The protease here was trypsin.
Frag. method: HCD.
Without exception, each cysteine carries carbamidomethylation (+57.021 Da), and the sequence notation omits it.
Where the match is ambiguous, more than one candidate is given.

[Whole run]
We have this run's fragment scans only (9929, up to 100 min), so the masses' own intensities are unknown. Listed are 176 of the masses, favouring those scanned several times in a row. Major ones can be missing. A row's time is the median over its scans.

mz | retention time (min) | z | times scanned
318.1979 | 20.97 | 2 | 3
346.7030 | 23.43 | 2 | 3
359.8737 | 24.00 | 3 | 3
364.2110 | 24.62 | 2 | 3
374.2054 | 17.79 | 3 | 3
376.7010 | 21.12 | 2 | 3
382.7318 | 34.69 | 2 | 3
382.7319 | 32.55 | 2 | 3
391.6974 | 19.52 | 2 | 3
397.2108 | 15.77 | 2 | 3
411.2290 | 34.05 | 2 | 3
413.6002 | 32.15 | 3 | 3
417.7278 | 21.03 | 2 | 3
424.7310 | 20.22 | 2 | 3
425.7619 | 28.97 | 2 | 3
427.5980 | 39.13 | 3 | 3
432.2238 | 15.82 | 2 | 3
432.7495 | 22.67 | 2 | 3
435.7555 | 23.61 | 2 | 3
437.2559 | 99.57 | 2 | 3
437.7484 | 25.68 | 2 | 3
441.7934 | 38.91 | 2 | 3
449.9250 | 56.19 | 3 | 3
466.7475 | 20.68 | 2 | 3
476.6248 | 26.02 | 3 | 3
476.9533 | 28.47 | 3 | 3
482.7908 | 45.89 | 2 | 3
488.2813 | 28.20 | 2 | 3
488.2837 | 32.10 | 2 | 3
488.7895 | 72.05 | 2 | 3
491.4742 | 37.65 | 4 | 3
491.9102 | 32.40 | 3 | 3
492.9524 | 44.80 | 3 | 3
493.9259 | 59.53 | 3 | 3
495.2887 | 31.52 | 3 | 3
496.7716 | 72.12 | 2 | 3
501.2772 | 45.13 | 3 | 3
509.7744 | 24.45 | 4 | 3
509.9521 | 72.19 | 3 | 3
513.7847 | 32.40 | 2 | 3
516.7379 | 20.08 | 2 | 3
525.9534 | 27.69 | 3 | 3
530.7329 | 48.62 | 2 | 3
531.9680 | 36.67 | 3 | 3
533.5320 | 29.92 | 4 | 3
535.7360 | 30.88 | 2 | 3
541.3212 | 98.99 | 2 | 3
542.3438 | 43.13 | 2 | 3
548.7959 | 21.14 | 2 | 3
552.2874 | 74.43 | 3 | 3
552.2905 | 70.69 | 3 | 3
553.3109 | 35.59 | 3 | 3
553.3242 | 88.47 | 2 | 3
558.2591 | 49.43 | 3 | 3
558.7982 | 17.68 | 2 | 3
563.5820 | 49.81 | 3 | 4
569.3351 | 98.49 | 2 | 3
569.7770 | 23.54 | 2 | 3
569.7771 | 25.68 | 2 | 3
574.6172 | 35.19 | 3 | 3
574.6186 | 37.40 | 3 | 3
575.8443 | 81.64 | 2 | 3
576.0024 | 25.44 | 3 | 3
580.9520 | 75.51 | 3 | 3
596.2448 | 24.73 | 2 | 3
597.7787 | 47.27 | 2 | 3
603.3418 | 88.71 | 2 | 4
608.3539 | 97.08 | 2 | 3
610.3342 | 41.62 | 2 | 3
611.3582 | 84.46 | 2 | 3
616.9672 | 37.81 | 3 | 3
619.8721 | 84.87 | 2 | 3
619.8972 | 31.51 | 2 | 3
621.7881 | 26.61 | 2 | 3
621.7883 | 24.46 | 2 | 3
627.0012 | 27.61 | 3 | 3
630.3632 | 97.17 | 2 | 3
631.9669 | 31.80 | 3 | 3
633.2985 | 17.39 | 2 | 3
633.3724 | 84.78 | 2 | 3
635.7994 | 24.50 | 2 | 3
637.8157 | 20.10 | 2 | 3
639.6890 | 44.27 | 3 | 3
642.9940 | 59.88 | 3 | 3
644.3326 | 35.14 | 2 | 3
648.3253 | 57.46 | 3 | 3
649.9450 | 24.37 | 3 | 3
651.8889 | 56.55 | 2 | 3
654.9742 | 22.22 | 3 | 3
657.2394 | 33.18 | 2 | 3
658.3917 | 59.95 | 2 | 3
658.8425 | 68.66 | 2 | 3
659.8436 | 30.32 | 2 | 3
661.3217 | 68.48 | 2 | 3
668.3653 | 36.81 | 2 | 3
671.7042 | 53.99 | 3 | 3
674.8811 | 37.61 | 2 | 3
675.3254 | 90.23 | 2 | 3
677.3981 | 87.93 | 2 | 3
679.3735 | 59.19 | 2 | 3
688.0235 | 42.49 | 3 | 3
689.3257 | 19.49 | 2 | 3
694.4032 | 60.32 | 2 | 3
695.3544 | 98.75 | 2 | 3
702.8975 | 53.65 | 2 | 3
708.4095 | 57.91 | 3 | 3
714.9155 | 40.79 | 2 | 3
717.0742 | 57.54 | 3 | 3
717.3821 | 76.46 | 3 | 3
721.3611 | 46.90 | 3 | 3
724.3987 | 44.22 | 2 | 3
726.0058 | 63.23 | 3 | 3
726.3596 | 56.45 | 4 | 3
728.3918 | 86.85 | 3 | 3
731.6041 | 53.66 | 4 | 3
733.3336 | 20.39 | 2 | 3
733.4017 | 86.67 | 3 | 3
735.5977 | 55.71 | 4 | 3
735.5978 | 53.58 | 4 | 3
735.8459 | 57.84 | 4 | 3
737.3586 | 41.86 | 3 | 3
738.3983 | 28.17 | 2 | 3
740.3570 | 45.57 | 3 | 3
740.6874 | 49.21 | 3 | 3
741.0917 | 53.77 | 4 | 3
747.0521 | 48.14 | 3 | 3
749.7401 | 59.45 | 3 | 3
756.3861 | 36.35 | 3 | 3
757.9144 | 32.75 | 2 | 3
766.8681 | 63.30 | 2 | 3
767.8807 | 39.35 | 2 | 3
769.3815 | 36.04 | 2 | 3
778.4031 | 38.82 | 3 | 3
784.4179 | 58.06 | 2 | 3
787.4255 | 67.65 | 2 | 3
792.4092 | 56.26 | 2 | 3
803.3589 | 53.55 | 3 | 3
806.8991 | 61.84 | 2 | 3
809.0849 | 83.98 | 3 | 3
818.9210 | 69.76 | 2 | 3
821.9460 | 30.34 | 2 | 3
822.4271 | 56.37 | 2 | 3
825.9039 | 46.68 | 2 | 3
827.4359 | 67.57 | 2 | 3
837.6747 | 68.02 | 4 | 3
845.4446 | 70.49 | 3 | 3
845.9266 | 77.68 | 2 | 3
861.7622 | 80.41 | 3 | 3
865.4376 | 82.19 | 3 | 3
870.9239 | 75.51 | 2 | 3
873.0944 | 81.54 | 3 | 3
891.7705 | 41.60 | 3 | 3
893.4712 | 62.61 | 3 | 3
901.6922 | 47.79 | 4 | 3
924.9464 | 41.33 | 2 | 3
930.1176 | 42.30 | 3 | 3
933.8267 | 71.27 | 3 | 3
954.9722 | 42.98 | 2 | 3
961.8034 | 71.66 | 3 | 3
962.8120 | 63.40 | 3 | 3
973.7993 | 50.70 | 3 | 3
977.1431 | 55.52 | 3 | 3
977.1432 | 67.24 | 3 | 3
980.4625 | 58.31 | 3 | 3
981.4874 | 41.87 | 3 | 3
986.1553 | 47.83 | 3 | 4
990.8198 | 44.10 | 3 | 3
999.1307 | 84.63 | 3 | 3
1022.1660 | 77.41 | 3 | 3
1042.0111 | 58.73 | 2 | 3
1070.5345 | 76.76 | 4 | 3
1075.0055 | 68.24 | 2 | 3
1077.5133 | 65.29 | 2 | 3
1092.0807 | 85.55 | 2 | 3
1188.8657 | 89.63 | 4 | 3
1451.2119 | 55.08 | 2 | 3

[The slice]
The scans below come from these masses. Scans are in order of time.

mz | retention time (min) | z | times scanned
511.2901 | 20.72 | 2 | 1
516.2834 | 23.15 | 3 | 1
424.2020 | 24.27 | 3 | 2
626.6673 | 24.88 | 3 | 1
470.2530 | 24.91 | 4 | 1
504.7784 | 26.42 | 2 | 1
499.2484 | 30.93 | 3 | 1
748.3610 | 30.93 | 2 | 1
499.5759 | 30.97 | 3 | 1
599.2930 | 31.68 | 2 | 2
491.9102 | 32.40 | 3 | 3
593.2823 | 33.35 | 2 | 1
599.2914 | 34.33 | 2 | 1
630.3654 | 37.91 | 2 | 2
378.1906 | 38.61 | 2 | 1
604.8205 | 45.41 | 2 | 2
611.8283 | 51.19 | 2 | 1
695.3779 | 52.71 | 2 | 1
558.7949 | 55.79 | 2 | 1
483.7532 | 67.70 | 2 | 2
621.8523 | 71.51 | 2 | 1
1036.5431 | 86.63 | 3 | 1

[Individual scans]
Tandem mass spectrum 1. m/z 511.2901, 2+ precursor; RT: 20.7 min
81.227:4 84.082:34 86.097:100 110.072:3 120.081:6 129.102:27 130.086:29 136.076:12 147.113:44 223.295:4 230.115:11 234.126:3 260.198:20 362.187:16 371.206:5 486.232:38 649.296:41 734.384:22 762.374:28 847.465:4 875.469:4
Match: RVDDYIIK
Estimated confidence: 0.99
Runners-up: n/a
Assignments: imm. K-NH3 84.082; imm. L/I 86.097; y1-H2O+ 129.102; y1-NH3+ 130.086; imm. Y 136.076; y1+ 147.113; y2+ 260.198; b3+ 371.206; b4+ 486.232; b5+ 649.296; a6+ 734.384; b6+ 762.374; y7-H2O+ 847.465; b7+ 875.469

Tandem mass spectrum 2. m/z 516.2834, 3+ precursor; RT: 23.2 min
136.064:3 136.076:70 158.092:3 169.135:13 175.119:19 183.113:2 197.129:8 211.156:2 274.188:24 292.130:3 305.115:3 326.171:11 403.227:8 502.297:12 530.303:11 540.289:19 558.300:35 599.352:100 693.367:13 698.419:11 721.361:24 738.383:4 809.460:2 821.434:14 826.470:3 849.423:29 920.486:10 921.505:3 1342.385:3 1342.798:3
Match: RVGGSTYQVPVEVR
Estimated confidence: 0.99
Runners-up: n/a
Assignments: imm. Y 136.076; y1-NH3+ 158.092; internal VP-CO 169.135; y1+ 175.119; internal VP 197.129; y2+ 274.188; internal YQ 292.130; internal PVE 326.171; y3+ 403.227; y4+ 502.297; a6+ 530.303; b6-H2O+ 540.289; b6+ 558.300; y5+ 599.352; a7+ 693.367; y6+ 698.419; b7+ 721.361; y7-NH3+ 809.460; y7+ 826.470; b8+ 849.423

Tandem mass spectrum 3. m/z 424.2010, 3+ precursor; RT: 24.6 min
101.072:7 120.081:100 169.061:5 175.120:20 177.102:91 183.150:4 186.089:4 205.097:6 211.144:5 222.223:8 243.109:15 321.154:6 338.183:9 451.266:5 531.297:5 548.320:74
Match: GFEGGQM(+15.99)PLYR
Estimated confidence: 0.99
Runners-up: n/a
Assignments: imm. Q 101.072; imm. F 120.081; y1+ 175.120; a2+ 177.102; internal PL-CO 183.150; internal GQ 186.089; b2+ 205.097; internal PL 211.144; internal GGQ 243.109; y2-NH3+ 321.154; y2+ 338.183; y3+ 451.266; y4-NH3+ 531.297; y4+ 548.320

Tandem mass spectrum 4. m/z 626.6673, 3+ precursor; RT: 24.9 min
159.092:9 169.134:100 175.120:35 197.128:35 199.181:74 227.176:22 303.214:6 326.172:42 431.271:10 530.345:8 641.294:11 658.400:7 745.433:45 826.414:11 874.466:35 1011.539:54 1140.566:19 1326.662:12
Match: LIPVEWEHESQVQKR
Estimated confidence: 0.99
Runners-up: n/a
Assignments: imm. W 159.092; internal PV-CO 169.134; y1+ 175.120; internal PV 197.128; a2+ 199.181; b2+ 227.176; y2+ 303.214; internal PVE 326.172; y3+ 431.271; y4+ 530.345; internal PVEWE 641.294; y5+ 658.400; y6+ 745.433; y13++ 826.414; y7+ 874.466; y8+ 1011.539; y9+ 1140.566; y10+ 1326.662

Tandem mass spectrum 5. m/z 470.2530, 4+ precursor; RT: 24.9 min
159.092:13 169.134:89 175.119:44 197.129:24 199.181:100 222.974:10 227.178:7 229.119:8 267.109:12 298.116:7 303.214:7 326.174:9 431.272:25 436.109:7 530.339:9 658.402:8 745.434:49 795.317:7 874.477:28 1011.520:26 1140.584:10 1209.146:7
Same neutral mass as scan 4, at another charge and at about the same time. Shared peaks include scan 4's y2+, y3+, y4+, y5+, y6+, y7+, y8+ and y9+.
Match: LIPVEWEHESQVQKR
Estimated confidence: 0.99
Runners-up: n/a
Assignments: imm. W 159.092; internal PV-CO 169.134; y1+ 175.119; internal PV 197.129; a2+ 199.181; b2+ 227.178; internal VE 229.119; internal EH 267.109; y2+ 303.214; internal PVE 326.174; y3+ 431.272; y4+ 530.339; y5+ 658.402; y6+ 745.434; y7+ 874.477; y8+ 1011.520; y9+ 1140.584

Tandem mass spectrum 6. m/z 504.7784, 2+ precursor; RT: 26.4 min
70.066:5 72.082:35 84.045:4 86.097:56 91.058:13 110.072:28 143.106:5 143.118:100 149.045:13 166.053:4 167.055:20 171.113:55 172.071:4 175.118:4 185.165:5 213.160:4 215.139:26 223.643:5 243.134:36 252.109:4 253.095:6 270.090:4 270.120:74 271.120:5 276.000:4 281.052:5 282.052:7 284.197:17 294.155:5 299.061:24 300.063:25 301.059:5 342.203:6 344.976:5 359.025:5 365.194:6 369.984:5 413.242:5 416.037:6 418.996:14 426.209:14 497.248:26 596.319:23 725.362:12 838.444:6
Match: AVLEVAGVHN
Estimated confidence: 0.99
Runners-up: n/a
Assignments: imm. V 72.082; imm. E-H2O 84.045; imm. L/I 86.097; imm. H 110.072; a2+ 143.118; b2+ 171.113; internal VL-CO 185.165; internal VL 213.160; internal LE-CO 215.139; internal LE 243.134; y2-H2O+ 252.109; y2-NH3+ 253.095; y2+ 270.120; b3+ 284.197; internal GVH 294.155; internal VLE 342.203; internal AGVH 365.194; b4+ 413.242; y4+ 426.209; y5+ 497.248; y6+ 596.319; y7+ 725.362; y8+ 838.444

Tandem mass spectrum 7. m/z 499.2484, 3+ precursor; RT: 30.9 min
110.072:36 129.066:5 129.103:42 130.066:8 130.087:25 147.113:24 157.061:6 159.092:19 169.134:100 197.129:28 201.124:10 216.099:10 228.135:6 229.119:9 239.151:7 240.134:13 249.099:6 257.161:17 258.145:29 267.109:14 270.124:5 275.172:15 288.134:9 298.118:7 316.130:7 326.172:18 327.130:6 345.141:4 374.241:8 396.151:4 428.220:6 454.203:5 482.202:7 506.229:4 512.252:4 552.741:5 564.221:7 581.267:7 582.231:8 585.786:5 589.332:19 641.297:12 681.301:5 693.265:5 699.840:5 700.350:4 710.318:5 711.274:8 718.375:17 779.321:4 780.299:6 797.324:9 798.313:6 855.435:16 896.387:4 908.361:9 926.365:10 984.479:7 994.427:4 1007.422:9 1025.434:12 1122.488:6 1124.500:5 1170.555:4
Match: PVEWEHESQVQK
Estimated confidence: 0.99
Runners-up: n/a
Assignments: imm. H 110.072; y1-H2O+ 129.103; y1-NH3+ 130.087; y1+ 147.113; imm. W 159.092; a2+ 169.134; b2+ 197.129; internal VE-CO 201.124; internal SQ 216.099; internal QV 228.135; internal VE 229.119; internal EH-H2O 249.099; y2-H2O+ 257.161; y2-NH3+ 258.145; internal EH 267.109; y2+ 275.172; internal EW-CO 288.134; internal EW-H2O 298.118; internal EW 316.130; b3+ 326.172; internal ESQ-H2O 327.130; internal ESQ 345.141; y3+ 374.241; internal EHE 396.151; y7++ 428.220; b7++ 454.203; internal HESQ 482.202; b4+ 512.252; b9-H2O++ 552.741; internal EWEH 582.231; y9++ 585.786; y5+ 589.332; b5+ 641.297; y11++ 699.840; y6+ 718.375; y7+ 855.435; y8+ 984.479; b8+ 994.427; b9+ 1122.488; y9+ 1170.555

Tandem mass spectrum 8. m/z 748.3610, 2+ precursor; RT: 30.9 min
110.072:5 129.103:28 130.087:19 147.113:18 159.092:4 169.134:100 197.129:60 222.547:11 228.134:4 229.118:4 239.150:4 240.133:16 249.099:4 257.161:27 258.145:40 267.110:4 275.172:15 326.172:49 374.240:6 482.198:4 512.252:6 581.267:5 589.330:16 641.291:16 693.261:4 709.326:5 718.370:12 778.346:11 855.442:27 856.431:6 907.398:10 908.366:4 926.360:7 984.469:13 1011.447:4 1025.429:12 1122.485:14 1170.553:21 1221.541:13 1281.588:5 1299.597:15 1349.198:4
Same neutral mass as scan 7, at another charge and at about the same time. Shared peaks include scan 7's y1+, y2+, y3+, y5+, y6+, y7+, y8+ and y9+.
Match: PVEWEHESQVQK
Estimated confidence: 0.99
Runners-up: n/a
Assignments: imm. H 110.072; y1-H2O+ 129.103; y1-NH3+ 130.087; y1+ 147.113; imm. W 159.092; a2+ 169.134; b2+ 197.129; internal QV 228.134; internal VE 229.118; internal EH-H2O 249.099; y2-H2O+ 257.161; y2-NH3+ 258.145; internal EH 267.110; y2+ 275.172; b3+ 326.172; y3+ 374.240; internal HESQ 482.198; b4+ 512.252; y5+ 589.330; b5+ 641.291; y6+ 718.370; b6+ 778.346; y7+ 855.442; b7+ 907.398; y8+ 984.469; b9+ 1122.485; y9+ 1170.553; b10+ 1221.541; y10-H2O+ 1281.588; y10+ 1299.597

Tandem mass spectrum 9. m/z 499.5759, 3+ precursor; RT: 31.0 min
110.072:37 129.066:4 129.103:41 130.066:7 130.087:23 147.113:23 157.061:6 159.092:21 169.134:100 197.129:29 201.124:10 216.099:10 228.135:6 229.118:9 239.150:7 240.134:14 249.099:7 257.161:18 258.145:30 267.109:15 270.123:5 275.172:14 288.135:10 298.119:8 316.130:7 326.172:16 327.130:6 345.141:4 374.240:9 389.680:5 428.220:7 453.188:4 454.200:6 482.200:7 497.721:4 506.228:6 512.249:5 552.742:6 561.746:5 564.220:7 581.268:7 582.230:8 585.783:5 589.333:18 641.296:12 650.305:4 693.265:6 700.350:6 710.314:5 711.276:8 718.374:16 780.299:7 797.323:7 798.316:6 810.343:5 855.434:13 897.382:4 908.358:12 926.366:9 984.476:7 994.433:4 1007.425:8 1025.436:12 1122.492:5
Match: DLEIQSQDGTFDK with an M+1 precursor
Estimated confidence: 0.55
Runners-up: anything else [0.45]
Assignments: y1-H2O+ 129.103; y1-NH3+ 130.087; y1+ 147.113; a2+ 201.124; b2+ 229.118; y8+ 897.382; y9-H2O+ 1007.425; y9+ 1025.436

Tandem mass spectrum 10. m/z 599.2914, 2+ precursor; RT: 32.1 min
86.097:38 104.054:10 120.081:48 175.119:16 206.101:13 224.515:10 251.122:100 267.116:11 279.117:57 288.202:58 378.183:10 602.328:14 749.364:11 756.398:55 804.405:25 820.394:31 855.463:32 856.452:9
Match: MFVAM(+15.99)AQDIR
Estimated confidence: 0.99
Runners-up: n/a
Assignments: imm. L/I 86.097; imm. M 104.054; imm. F 120.081; y1+ 175.119; a2+ 251.122; b2+ 279.117; y2+ 288.202; b3+ 378.183; y5+ 602.328; y6+ 749.364; y7-CH4SO+ 756.398; y7+ 820.394

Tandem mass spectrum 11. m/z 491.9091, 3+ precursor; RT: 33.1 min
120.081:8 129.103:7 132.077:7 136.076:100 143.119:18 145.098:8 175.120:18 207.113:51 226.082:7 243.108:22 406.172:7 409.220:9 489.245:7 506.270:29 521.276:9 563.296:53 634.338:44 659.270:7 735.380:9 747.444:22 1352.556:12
Match: unassigned

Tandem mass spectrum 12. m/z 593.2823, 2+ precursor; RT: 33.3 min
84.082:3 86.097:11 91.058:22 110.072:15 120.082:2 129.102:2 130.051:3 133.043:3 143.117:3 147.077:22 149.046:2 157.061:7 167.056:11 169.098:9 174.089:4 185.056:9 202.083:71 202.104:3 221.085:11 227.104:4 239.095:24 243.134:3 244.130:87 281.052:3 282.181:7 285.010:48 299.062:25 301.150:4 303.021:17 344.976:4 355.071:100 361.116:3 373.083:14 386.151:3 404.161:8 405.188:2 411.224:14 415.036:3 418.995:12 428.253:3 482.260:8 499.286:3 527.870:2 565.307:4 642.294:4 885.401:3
Match: SNVPALEACPQ
Estimated confidence: 0.99
Runners-up: n/a
Assignments: imm. L/I 86.097; y1-NH3+ 130.051; imm. C(cam) 133.043; y1+ 147.077; a2+ 174.089; b2-NH3+ 185.056; b2+ 202.083; y2-NH3+ 227.104; y2+ 244.130; internal PAL 282.181; b3+ 301.150; internal EAC 361.116; y3-H2O+ 386.151; y3+ 404.161; internal PALE 411.224; internal PALEA 482.260; internal PALEAC 642.294

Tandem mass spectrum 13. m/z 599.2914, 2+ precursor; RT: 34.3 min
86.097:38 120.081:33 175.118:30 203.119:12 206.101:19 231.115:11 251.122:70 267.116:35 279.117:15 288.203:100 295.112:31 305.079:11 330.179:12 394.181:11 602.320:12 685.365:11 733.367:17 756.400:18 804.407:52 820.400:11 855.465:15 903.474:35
Same precursor as scan 10, but 2 min later. A modification may sit on another residue here, which would move the fragments between the two sites. Shared peaks include scan 10's y1+, y2+ and y5+.
Match: M(+15.99)FVAMAQDIR
Estimated confidence: 0.99
Runners-up: n/a
Assignments: imm. L/I 86.097; imm. F 120.081; y1+ 175.118; b2-CH4SO+ 231.115; a2+ 267.116; y2+ 288.203; b2+ 295.112; b3-CH4SO+ 330.179; b3+ 394.181; y5+ 602.320; y6+ 733.367; y7+ 804.407; y8+ 903.474

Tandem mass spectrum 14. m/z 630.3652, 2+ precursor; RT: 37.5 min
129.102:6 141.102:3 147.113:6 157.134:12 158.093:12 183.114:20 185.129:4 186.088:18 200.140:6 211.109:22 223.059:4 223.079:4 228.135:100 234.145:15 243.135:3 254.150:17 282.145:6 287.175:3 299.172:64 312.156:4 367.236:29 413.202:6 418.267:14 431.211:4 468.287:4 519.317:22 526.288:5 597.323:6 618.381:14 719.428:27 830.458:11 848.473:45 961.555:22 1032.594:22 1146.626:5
Match: INALETVTIASK
Estimated confidence: 0.99
Runners-up: n/a
Assignments: y1-H2O+ 129.102; y1+ 147.113; internal AL-CO 157.134; internal NA-CO 158.093; internal AL 185.129; internal NA 186.088; a2+ 200.140; b2-NH3+ 211.109; b2+ 228.135; y2+ 234.145; internal LE 243.135; b3-NH3+ 282.145; y3-H2O+ 287.175; b3+ 299.172; y4+ 418.267; internal ETVT 431.211; y5+ 519.317; y6+ 618.381; y7+ 719.428; y8-H2O+ 830.458; y8+ 848.473; y9+ 961.555; y10+ 1032.594; y11+ 1146.626

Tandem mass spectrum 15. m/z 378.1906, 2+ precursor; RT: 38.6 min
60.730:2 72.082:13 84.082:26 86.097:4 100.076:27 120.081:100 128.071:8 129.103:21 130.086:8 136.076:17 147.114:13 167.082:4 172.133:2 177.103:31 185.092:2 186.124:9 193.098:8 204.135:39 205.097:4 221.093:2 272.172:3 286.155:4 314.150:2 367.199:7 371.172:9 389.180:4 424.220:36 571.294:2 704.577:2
Match: (+27.99)-VGFGYGK
Estimated confidence: 0.90
Runners-up: n/a
Assignments: imm. V 72.082; imm. K-NH3 84.082; a1+ 100.076; imm. F 120.081; b1+ 128.071; y1-H2O+ 129.103; y1-NH3+ 130.086; imm. Y 136.076; y1+ 147.114; b2-H2O+ 167.082; internal GF-CO 177.103; b2+ 185.092; y2-H2O+ 186.124; internal GY-CO 193.098; y2+ 204.135; internal GF 205.097; internal GY 221.093; b3-H2O+ 314.150; y3+ 367.199; b4-H2O+ 371.172; b4+ 389.180; y4+ 424.220; y5+ 571.294

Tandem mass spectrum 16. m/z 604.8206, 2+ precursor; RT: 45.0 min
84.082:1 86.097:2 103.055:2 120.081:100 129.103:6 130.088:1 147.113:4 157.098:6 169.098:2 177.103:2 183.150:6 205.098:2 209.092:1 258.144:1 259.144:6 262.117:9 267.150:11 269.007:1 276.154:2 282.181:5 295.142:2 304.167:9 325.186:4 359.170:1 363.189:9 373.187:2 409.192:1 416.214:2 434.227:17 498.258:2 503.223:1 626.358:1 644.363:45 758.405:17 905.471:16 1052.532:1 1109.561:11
Match: VGFFNPIASEK
Estimated confidence: 0.99
Runners-up: n/a
Assignments: imm. K-NH3 84.082; imm. L/I 86.097; imm. F 120.081; a2+ 129.103; y1-NH3+ 130.088; y1+ 147.113; b2+ 157.098; internal GF-CO 177.103; internal GF 205.098; y2-H2O+ 258.144; internal FN 262.117; internal FF-CO 267.150; y2+ 276.154; internal PIA 282.181; internal FF 295.142; b3+ 304.167; internal NPI 325.186; internal FNP 359.170; y3+ 363.189; y4-H2O+ 416.214; y4+ 434.227; internal PIASE 498.258; y6-H2O+ 626.358; y6+ 644.363; y7+ 758.405; y8+ 905.471; y9+ 1052.532; y10+ 1109.561

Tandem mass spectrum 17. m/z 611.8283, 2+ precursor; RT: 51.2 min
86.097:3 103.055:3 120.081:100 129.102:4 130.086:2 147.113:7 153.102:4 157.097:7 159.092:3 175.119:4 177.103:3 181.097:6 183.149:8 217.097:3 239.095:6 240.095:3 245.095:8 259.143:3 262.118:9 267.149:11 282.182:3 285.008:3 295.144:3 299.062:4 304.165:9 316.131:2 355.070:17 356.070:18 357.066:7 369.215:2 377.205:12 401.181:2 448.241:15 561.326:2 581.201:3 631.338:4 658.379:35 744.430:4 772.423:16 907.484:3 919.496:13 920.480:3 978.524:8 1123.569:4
Relative to scan 16, the neutral mass is about 14.02 Da heavier. The peaks in common include scan 16's b2+, b3+ and y1+. Moved by the same mass: scan 16's y3+ to 377.205, y4+ to 448.241, y6+ to 658.379, y7+ to 772.423, y8+ to 919.496.
Match: VGFFNPIASE(+14.02)K
Estimated confidence: 0.90
Runners-up: n/a
Assignments: imm. L/I 86.097; imm. F 120.081; a2+ 129.102; y1-NH3+ 130.086; y1+ 147.113; b2+ 157.097; internal FN 262.118; internal FF-CO 267.149; internal PIA 282.182; internal FF 295.144; b3+ 304.165; internal PIAS 369.215; y3+ 377.205; y4+ 448.241; y5+ 561.326; y6+ 658.379; y7+ 772.423; y8+ 919.496

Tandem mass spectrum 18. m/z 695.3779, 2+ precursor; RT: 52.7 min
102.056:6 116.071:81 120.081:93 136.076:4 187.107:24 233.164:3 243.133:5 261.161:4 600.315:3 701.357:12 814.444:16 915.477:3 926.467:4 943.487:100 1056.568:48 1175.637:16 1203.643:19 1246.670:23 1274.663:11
Match: RISNETLEIFAP
Estimated confidence: 0.99
Runners-up: n/a
Assignments: imm. E 102.056; y1+ 116.071; imm. F 120.081; y2+ 187.107; internal IF-CO 233.164; internal LE 243.133; internal IF 261.161; b5+ 600.315; b6+ 701.357; b7+ 814.444; b8-NH3+ 926.467; b8+ 943.487; b9+ 1056.568; a10+ 1175.637; b10+ 1203.643; b11+ 1274.663

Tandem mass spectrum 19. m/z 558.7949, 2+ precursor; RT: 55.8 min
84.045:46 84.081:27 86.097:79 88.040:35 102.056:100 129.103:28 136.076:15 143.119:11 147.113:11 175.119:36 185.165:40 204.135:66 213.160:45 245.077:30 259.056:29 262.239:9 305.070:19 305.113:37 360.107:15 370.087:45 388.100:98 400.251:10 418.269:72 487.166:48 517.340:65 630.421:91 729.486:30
Match: (+27.99)-DDEVIVLTGK
Estimated confidence: 0.85
Runners-up: anything else [0.15]
Assignments: imm. E-H2O 84.045; imm. K-NH3 84.081; imm. L/I 86.097; imm. D 88.040; imm. E 102.056; y1-H2O+ 129.103; y1+ 147.113; internal VI-CO 185.165; y2+ 204.135; internal VI 213.160; internal DE 245.077; b2+ 259.056; a3+ 360.107; b3-H2O+ 370.087; b3+ 388.100; y4-H2O+ 400.251; y4+ 418.269; b4+ 487.166; y5+ 517.340; y6+ 630.421; y7+ 729.486

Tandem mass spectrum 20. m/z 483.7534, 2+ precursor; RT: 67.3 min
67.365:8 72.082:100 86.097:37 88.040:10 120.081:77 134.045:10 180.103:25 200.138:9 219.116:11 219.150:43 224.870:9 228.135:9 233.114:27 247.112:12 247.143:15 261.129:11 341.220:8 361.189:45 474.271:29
Match: FVNILM(+15.99)VD
Estimated confidence: 0.99
Runners-up: n/a
Assignments: imm. V 72.082; imm. L/I 86.097; imm. D 88.040; imm. F 120.081; y1+ 134.045; internal NI-CO 200.138; internal M(+15.99)V-CO 219.116; a2+ 219.150; internal NI 228.135; y2+ 233.114; internal M(+15.99)V 247.112; b2+ 247.143; internal LM(+15.99) 261.129; internal NIL 341.220; b3+ 361.189; b4+ 474.271

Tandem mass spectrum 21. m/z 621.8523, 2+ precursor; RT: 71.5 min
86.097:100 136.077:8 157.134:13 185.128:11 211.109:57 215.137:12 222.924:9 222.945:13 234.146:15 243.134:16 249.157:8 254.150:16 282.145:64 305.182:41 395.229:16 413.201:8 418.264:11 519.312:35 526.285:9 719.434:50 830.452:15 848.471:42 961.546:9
Relative to scan 14, the neutral mass is about 17.03 Da lighter. Recurring here: scan 14's y2+, y4+, y5+, y7+, y8+ and y9+. Moved by the same mass: that scan's b2+ to 211.109, b3+ to 282.145.
Match: IN(-17.03)ALETVTIASK
Estimated confidence: 0.75
Runners-up: anything else [0.25]
Assignments: imm. L/I 86.097; internal AL-CO 157.134; internal AL 185.128; b2+ 211.109; internal TI 215.137; y2+ 234.146; internal LE 243.134; a3+ 254.150; b3+ 282.145; y3+ 305.182; b4+ 395.229; y4+ 418.264; y5+ 519.312; y7+ 719.434; y8-H2O+ 830.452; y8+ 848.471; y9+ 961.546

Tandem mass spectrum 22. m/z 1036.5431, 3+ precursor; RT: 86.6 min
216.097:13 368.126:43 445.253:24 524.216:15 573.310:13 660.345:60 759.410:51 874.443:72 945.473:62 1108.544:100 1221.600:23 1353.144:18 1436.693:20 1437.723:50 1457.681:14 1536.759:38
Match: GYM(+15.99)VGPNGAVNLQIIVNQLYADVSQGNVR with an M+2 precursor
Estimated confidence: 0.60
Runners-up: GYM(+15.99)VGPN(+0.98)GAVNLQIIVNQLYADVSQGNVR with an M+1 precursor [0.20]; anything else [0.20]
A deamidated peptide is hard to tell from a heavier isotope of the unmodified one.
Assignments, assuming the first: internal SQ 216.097; b3+ 368.126; y4+ 445.253; b5+ 524.216; y5+ 573.310; y6+ 660.345; y7+ 759.410; y8+ 874.443; y9+ 945.473; y10+ 1108.544; y11+ 1221.600

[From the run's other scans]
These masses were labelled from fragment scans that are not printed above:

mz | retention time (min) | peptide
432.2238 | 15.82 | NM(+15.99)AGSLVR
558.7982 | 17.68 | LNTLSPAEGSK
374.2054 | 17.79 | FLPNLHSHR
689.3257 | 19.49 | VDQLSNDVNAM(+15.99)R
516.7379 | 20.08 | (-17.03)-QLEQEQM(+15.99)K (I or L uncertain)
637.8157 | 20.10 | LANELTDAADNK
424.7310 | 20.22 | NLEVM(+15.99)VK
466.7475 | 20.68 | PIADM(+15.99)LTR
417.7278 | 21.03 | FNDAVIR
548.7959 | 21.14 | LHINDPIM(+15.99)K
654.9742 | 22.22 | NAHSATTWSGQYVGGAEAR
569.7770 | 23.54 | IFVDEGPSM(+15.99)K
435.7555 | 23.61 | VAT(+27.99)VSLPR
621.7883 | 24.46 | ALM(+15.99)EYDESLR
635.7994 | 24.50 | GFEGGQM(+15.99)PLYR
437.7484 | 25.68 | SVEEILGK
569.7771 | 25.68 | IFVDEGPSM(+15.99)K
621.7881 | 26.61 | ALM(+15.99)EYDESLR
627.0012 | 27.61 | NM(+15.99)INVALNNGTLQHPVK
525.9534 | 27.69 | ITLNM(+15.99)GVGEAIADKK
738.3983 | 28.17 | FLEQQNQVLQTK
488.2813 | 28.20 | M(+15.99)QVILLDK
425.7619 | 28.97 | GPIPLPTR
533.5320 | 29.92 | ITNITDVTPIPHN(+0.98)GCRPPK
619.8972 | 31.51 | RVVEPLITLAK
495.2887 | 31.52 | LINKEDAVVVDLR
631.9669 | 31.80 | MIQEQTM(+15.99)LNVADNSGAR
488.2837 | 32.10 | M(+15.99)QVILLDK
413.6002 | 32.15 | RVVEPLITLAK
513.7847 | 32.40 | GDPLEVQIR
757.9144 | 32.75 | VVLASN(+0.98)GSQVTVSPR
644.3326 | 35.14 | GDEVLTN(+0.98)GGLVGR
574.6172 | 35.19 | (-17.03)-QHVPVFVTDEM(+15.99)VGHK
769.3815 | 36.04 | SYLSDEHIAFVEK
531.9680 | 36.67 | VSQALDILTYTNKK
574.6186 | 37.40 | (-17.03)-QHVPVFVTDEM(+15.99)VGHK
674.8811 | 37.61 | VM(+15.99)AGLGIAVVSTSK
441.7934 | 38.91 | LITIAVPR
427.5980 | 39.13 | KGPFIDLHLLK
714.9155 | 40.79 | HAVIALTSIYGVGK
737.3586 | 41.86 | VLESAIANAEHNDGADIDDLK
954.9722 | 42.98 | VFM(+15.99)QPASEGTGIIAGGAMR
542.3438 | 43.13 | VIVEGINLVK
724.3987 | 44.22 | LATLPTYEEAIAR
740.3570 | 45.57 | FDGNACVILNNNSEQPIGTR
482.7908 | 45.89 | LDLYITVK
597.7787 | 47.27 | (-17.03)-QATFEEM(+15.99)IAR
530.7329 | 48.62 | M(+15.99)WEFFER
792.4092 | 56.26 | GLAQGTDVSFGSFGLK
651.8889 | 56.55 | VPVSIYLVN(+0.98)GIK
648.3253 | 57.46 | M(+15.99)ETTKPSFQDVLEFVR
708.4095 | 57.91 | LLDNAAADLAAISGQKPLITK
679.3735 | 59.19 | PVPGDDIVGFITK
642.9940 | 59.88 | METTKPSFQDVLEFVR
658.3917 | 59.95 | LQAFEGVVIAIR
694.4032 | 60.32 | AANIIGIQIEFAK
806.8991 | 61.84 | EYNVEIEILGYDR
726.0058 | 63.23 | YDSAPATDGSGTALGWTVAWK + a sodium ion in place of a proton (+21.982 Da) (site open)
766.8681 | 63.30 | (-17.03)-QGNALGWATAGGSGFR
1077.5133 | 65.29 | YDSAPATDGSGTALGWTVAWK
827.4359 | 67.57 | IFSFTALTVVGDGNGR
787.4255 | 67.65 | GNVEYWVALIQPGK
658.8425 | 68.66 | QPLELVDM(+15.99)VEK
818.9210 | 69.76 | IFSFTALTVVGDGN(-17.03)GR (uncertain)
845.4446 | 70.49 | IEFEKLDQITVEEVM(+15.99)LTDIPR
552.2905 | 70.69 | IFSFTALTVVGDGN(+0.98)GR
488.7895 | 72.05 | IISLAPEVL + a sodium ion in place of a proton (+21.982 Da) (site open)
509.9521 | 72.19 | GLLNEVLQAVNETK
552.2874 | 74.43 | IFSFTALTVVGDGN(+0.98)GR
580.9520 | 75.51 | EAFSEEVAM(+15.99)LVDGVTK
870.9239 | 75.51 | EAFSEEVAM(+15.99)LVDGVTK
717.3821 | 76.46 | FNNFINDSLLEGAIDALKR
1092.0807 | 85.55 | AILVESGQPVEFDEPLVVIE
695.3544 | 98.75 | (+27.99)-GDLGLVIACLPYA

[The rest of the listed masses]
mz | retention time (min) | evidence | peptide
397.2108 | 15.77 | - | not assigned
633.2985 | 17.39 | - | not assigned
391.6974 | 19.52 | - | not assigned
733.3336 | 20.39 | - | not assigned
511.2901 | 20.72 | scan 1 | RVDDYIIK
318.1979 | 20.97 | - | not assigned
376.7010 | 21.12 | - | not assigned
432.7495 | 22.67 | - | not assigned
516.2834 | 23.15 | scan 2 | RVGGSTYQVPVEVR
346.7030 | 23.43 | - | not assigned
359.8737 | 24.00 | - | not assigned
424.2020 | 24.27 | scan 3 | GFEGGQM(+15.99)PLYR
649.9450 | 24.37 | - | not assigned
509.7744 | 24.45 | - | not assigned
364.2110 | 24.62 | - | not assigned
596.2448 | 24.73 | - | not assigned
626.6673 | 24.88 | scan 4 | LIPVEWEHESQVQKR
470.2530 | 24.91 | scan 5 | LIPVEWEHESQVQKR
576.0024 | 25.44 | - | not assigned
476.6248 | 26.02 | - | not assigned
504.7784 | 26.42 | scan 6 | AVLEVAGVHN
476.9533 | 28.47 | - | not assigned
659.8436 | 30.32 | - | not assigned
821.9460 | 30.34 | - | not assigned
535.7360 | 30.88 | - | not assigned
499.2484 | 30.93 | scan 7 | PVEWEHESQVQK
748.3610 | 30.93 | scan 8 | PVEWEHESQVQK
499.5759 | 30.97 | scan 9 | DLEIQSQDGTFDK with an M+1 precursor (uncertain)
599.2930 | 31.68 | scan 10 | MFVAM(+15.99)AQDIR
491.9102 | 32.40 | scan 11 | not assigned
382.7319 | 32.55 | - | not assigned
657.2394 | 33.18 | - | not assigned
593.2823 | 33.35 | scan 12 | SNVPALEACPQ
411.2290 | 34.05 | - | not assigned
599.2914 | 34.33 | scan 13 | M(+15.99)FVAMAQDIR
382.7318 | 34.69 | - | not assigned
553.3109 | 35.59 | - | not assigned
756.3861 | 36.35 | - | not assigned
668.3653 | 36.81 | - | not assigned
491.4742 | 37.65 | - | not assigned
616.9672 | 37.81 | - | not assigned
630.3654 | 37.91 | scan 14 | INALETVTIASK
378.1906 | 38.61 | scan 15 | (+27.99)-VGFGYGK
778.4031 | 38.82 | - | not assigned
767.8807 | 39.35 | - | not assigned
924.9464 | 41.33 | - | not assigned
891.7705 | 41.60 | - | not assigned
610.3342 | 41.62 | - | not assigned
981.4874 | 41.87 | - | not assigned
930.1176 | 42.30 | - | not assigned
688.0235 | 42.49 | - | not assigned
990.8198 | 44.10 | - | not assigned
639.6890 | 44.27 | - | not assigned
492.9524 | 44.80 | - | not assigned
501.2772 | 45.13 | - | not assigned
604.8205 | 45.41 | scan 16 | VGFFNPIASEK
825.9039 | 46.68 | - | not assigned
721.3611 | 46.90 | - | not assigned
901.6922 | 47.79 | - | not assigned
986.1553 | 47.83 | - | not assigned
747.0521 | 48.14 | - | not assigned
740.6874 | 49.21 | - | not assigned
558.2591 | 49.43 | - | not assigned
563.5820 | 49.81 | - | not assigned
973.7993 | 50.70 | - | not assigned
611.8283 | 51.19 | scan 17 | VGFFNPIASE(+14.02)K
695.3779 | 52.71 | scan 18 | RISNETLEIFAP
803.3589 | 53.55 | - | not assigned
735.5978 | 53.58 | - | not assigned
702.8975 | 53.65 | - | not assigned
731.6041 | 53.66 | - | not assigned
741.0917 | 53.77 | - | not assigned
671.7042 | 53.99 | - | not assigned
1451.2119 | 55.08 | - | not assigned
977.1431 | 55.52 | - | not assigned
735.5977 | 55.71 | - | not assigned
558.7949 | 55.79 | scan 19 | (+27.99)-DDEVIVLTGK
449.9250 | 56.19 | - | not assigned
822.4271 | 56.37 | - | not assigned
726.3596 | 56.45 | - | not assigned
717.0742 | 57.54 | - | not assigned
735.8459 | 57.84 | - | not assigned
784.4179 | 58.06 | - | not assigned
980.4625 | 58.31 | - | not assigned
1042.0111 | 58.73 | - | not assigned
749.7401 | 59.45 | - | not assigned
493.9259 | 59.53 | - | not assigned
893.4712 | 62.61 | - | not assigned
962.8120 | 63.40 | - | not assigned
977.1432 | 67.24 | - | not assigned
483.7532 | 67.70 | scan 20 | FVNILM(+15.99)VD
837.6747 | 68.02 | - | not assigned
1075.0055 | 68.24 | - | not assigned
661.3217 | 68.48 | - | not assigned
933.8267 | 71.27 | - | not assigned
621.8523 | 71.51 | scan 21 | IN(-17.03)ALETVTIASK (uncertain)
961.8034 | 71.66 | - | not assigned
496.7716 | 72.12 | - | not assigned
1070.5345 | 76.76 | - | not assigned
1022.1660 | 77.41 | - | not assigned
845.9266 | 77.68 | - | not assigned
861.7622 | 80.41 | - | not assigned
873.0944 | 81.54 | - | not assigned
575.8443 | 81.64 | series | probably a PEG-type polymer or detergent, one of a series with steps of C2H4O
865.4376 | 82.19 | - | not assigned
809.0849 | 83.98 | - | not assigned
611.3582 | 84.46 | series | probably a PEG-type polymer or detergent, one of a series with steps of C2H4O
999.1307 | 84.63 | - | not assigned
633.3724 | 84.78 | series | probably a PEG-type polymer or detergent, one of a series with steps of C2H4O
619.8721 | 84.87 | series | probably a PEG-type polymer or detergent, one of a series with steps of C2H4O
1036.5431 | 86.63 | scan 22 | GYM(+15.99)VGPNGAVNLQIIVNQLYADVSQGNVR with an M+2 precursor (uncertain)
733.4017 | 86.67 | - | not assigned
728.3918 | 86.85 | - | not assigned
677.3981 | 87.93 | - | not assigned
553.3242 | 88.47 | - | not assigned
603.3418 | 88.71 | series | probably a PEG-type polymer or detergent, one of a series with steps of C2H4O
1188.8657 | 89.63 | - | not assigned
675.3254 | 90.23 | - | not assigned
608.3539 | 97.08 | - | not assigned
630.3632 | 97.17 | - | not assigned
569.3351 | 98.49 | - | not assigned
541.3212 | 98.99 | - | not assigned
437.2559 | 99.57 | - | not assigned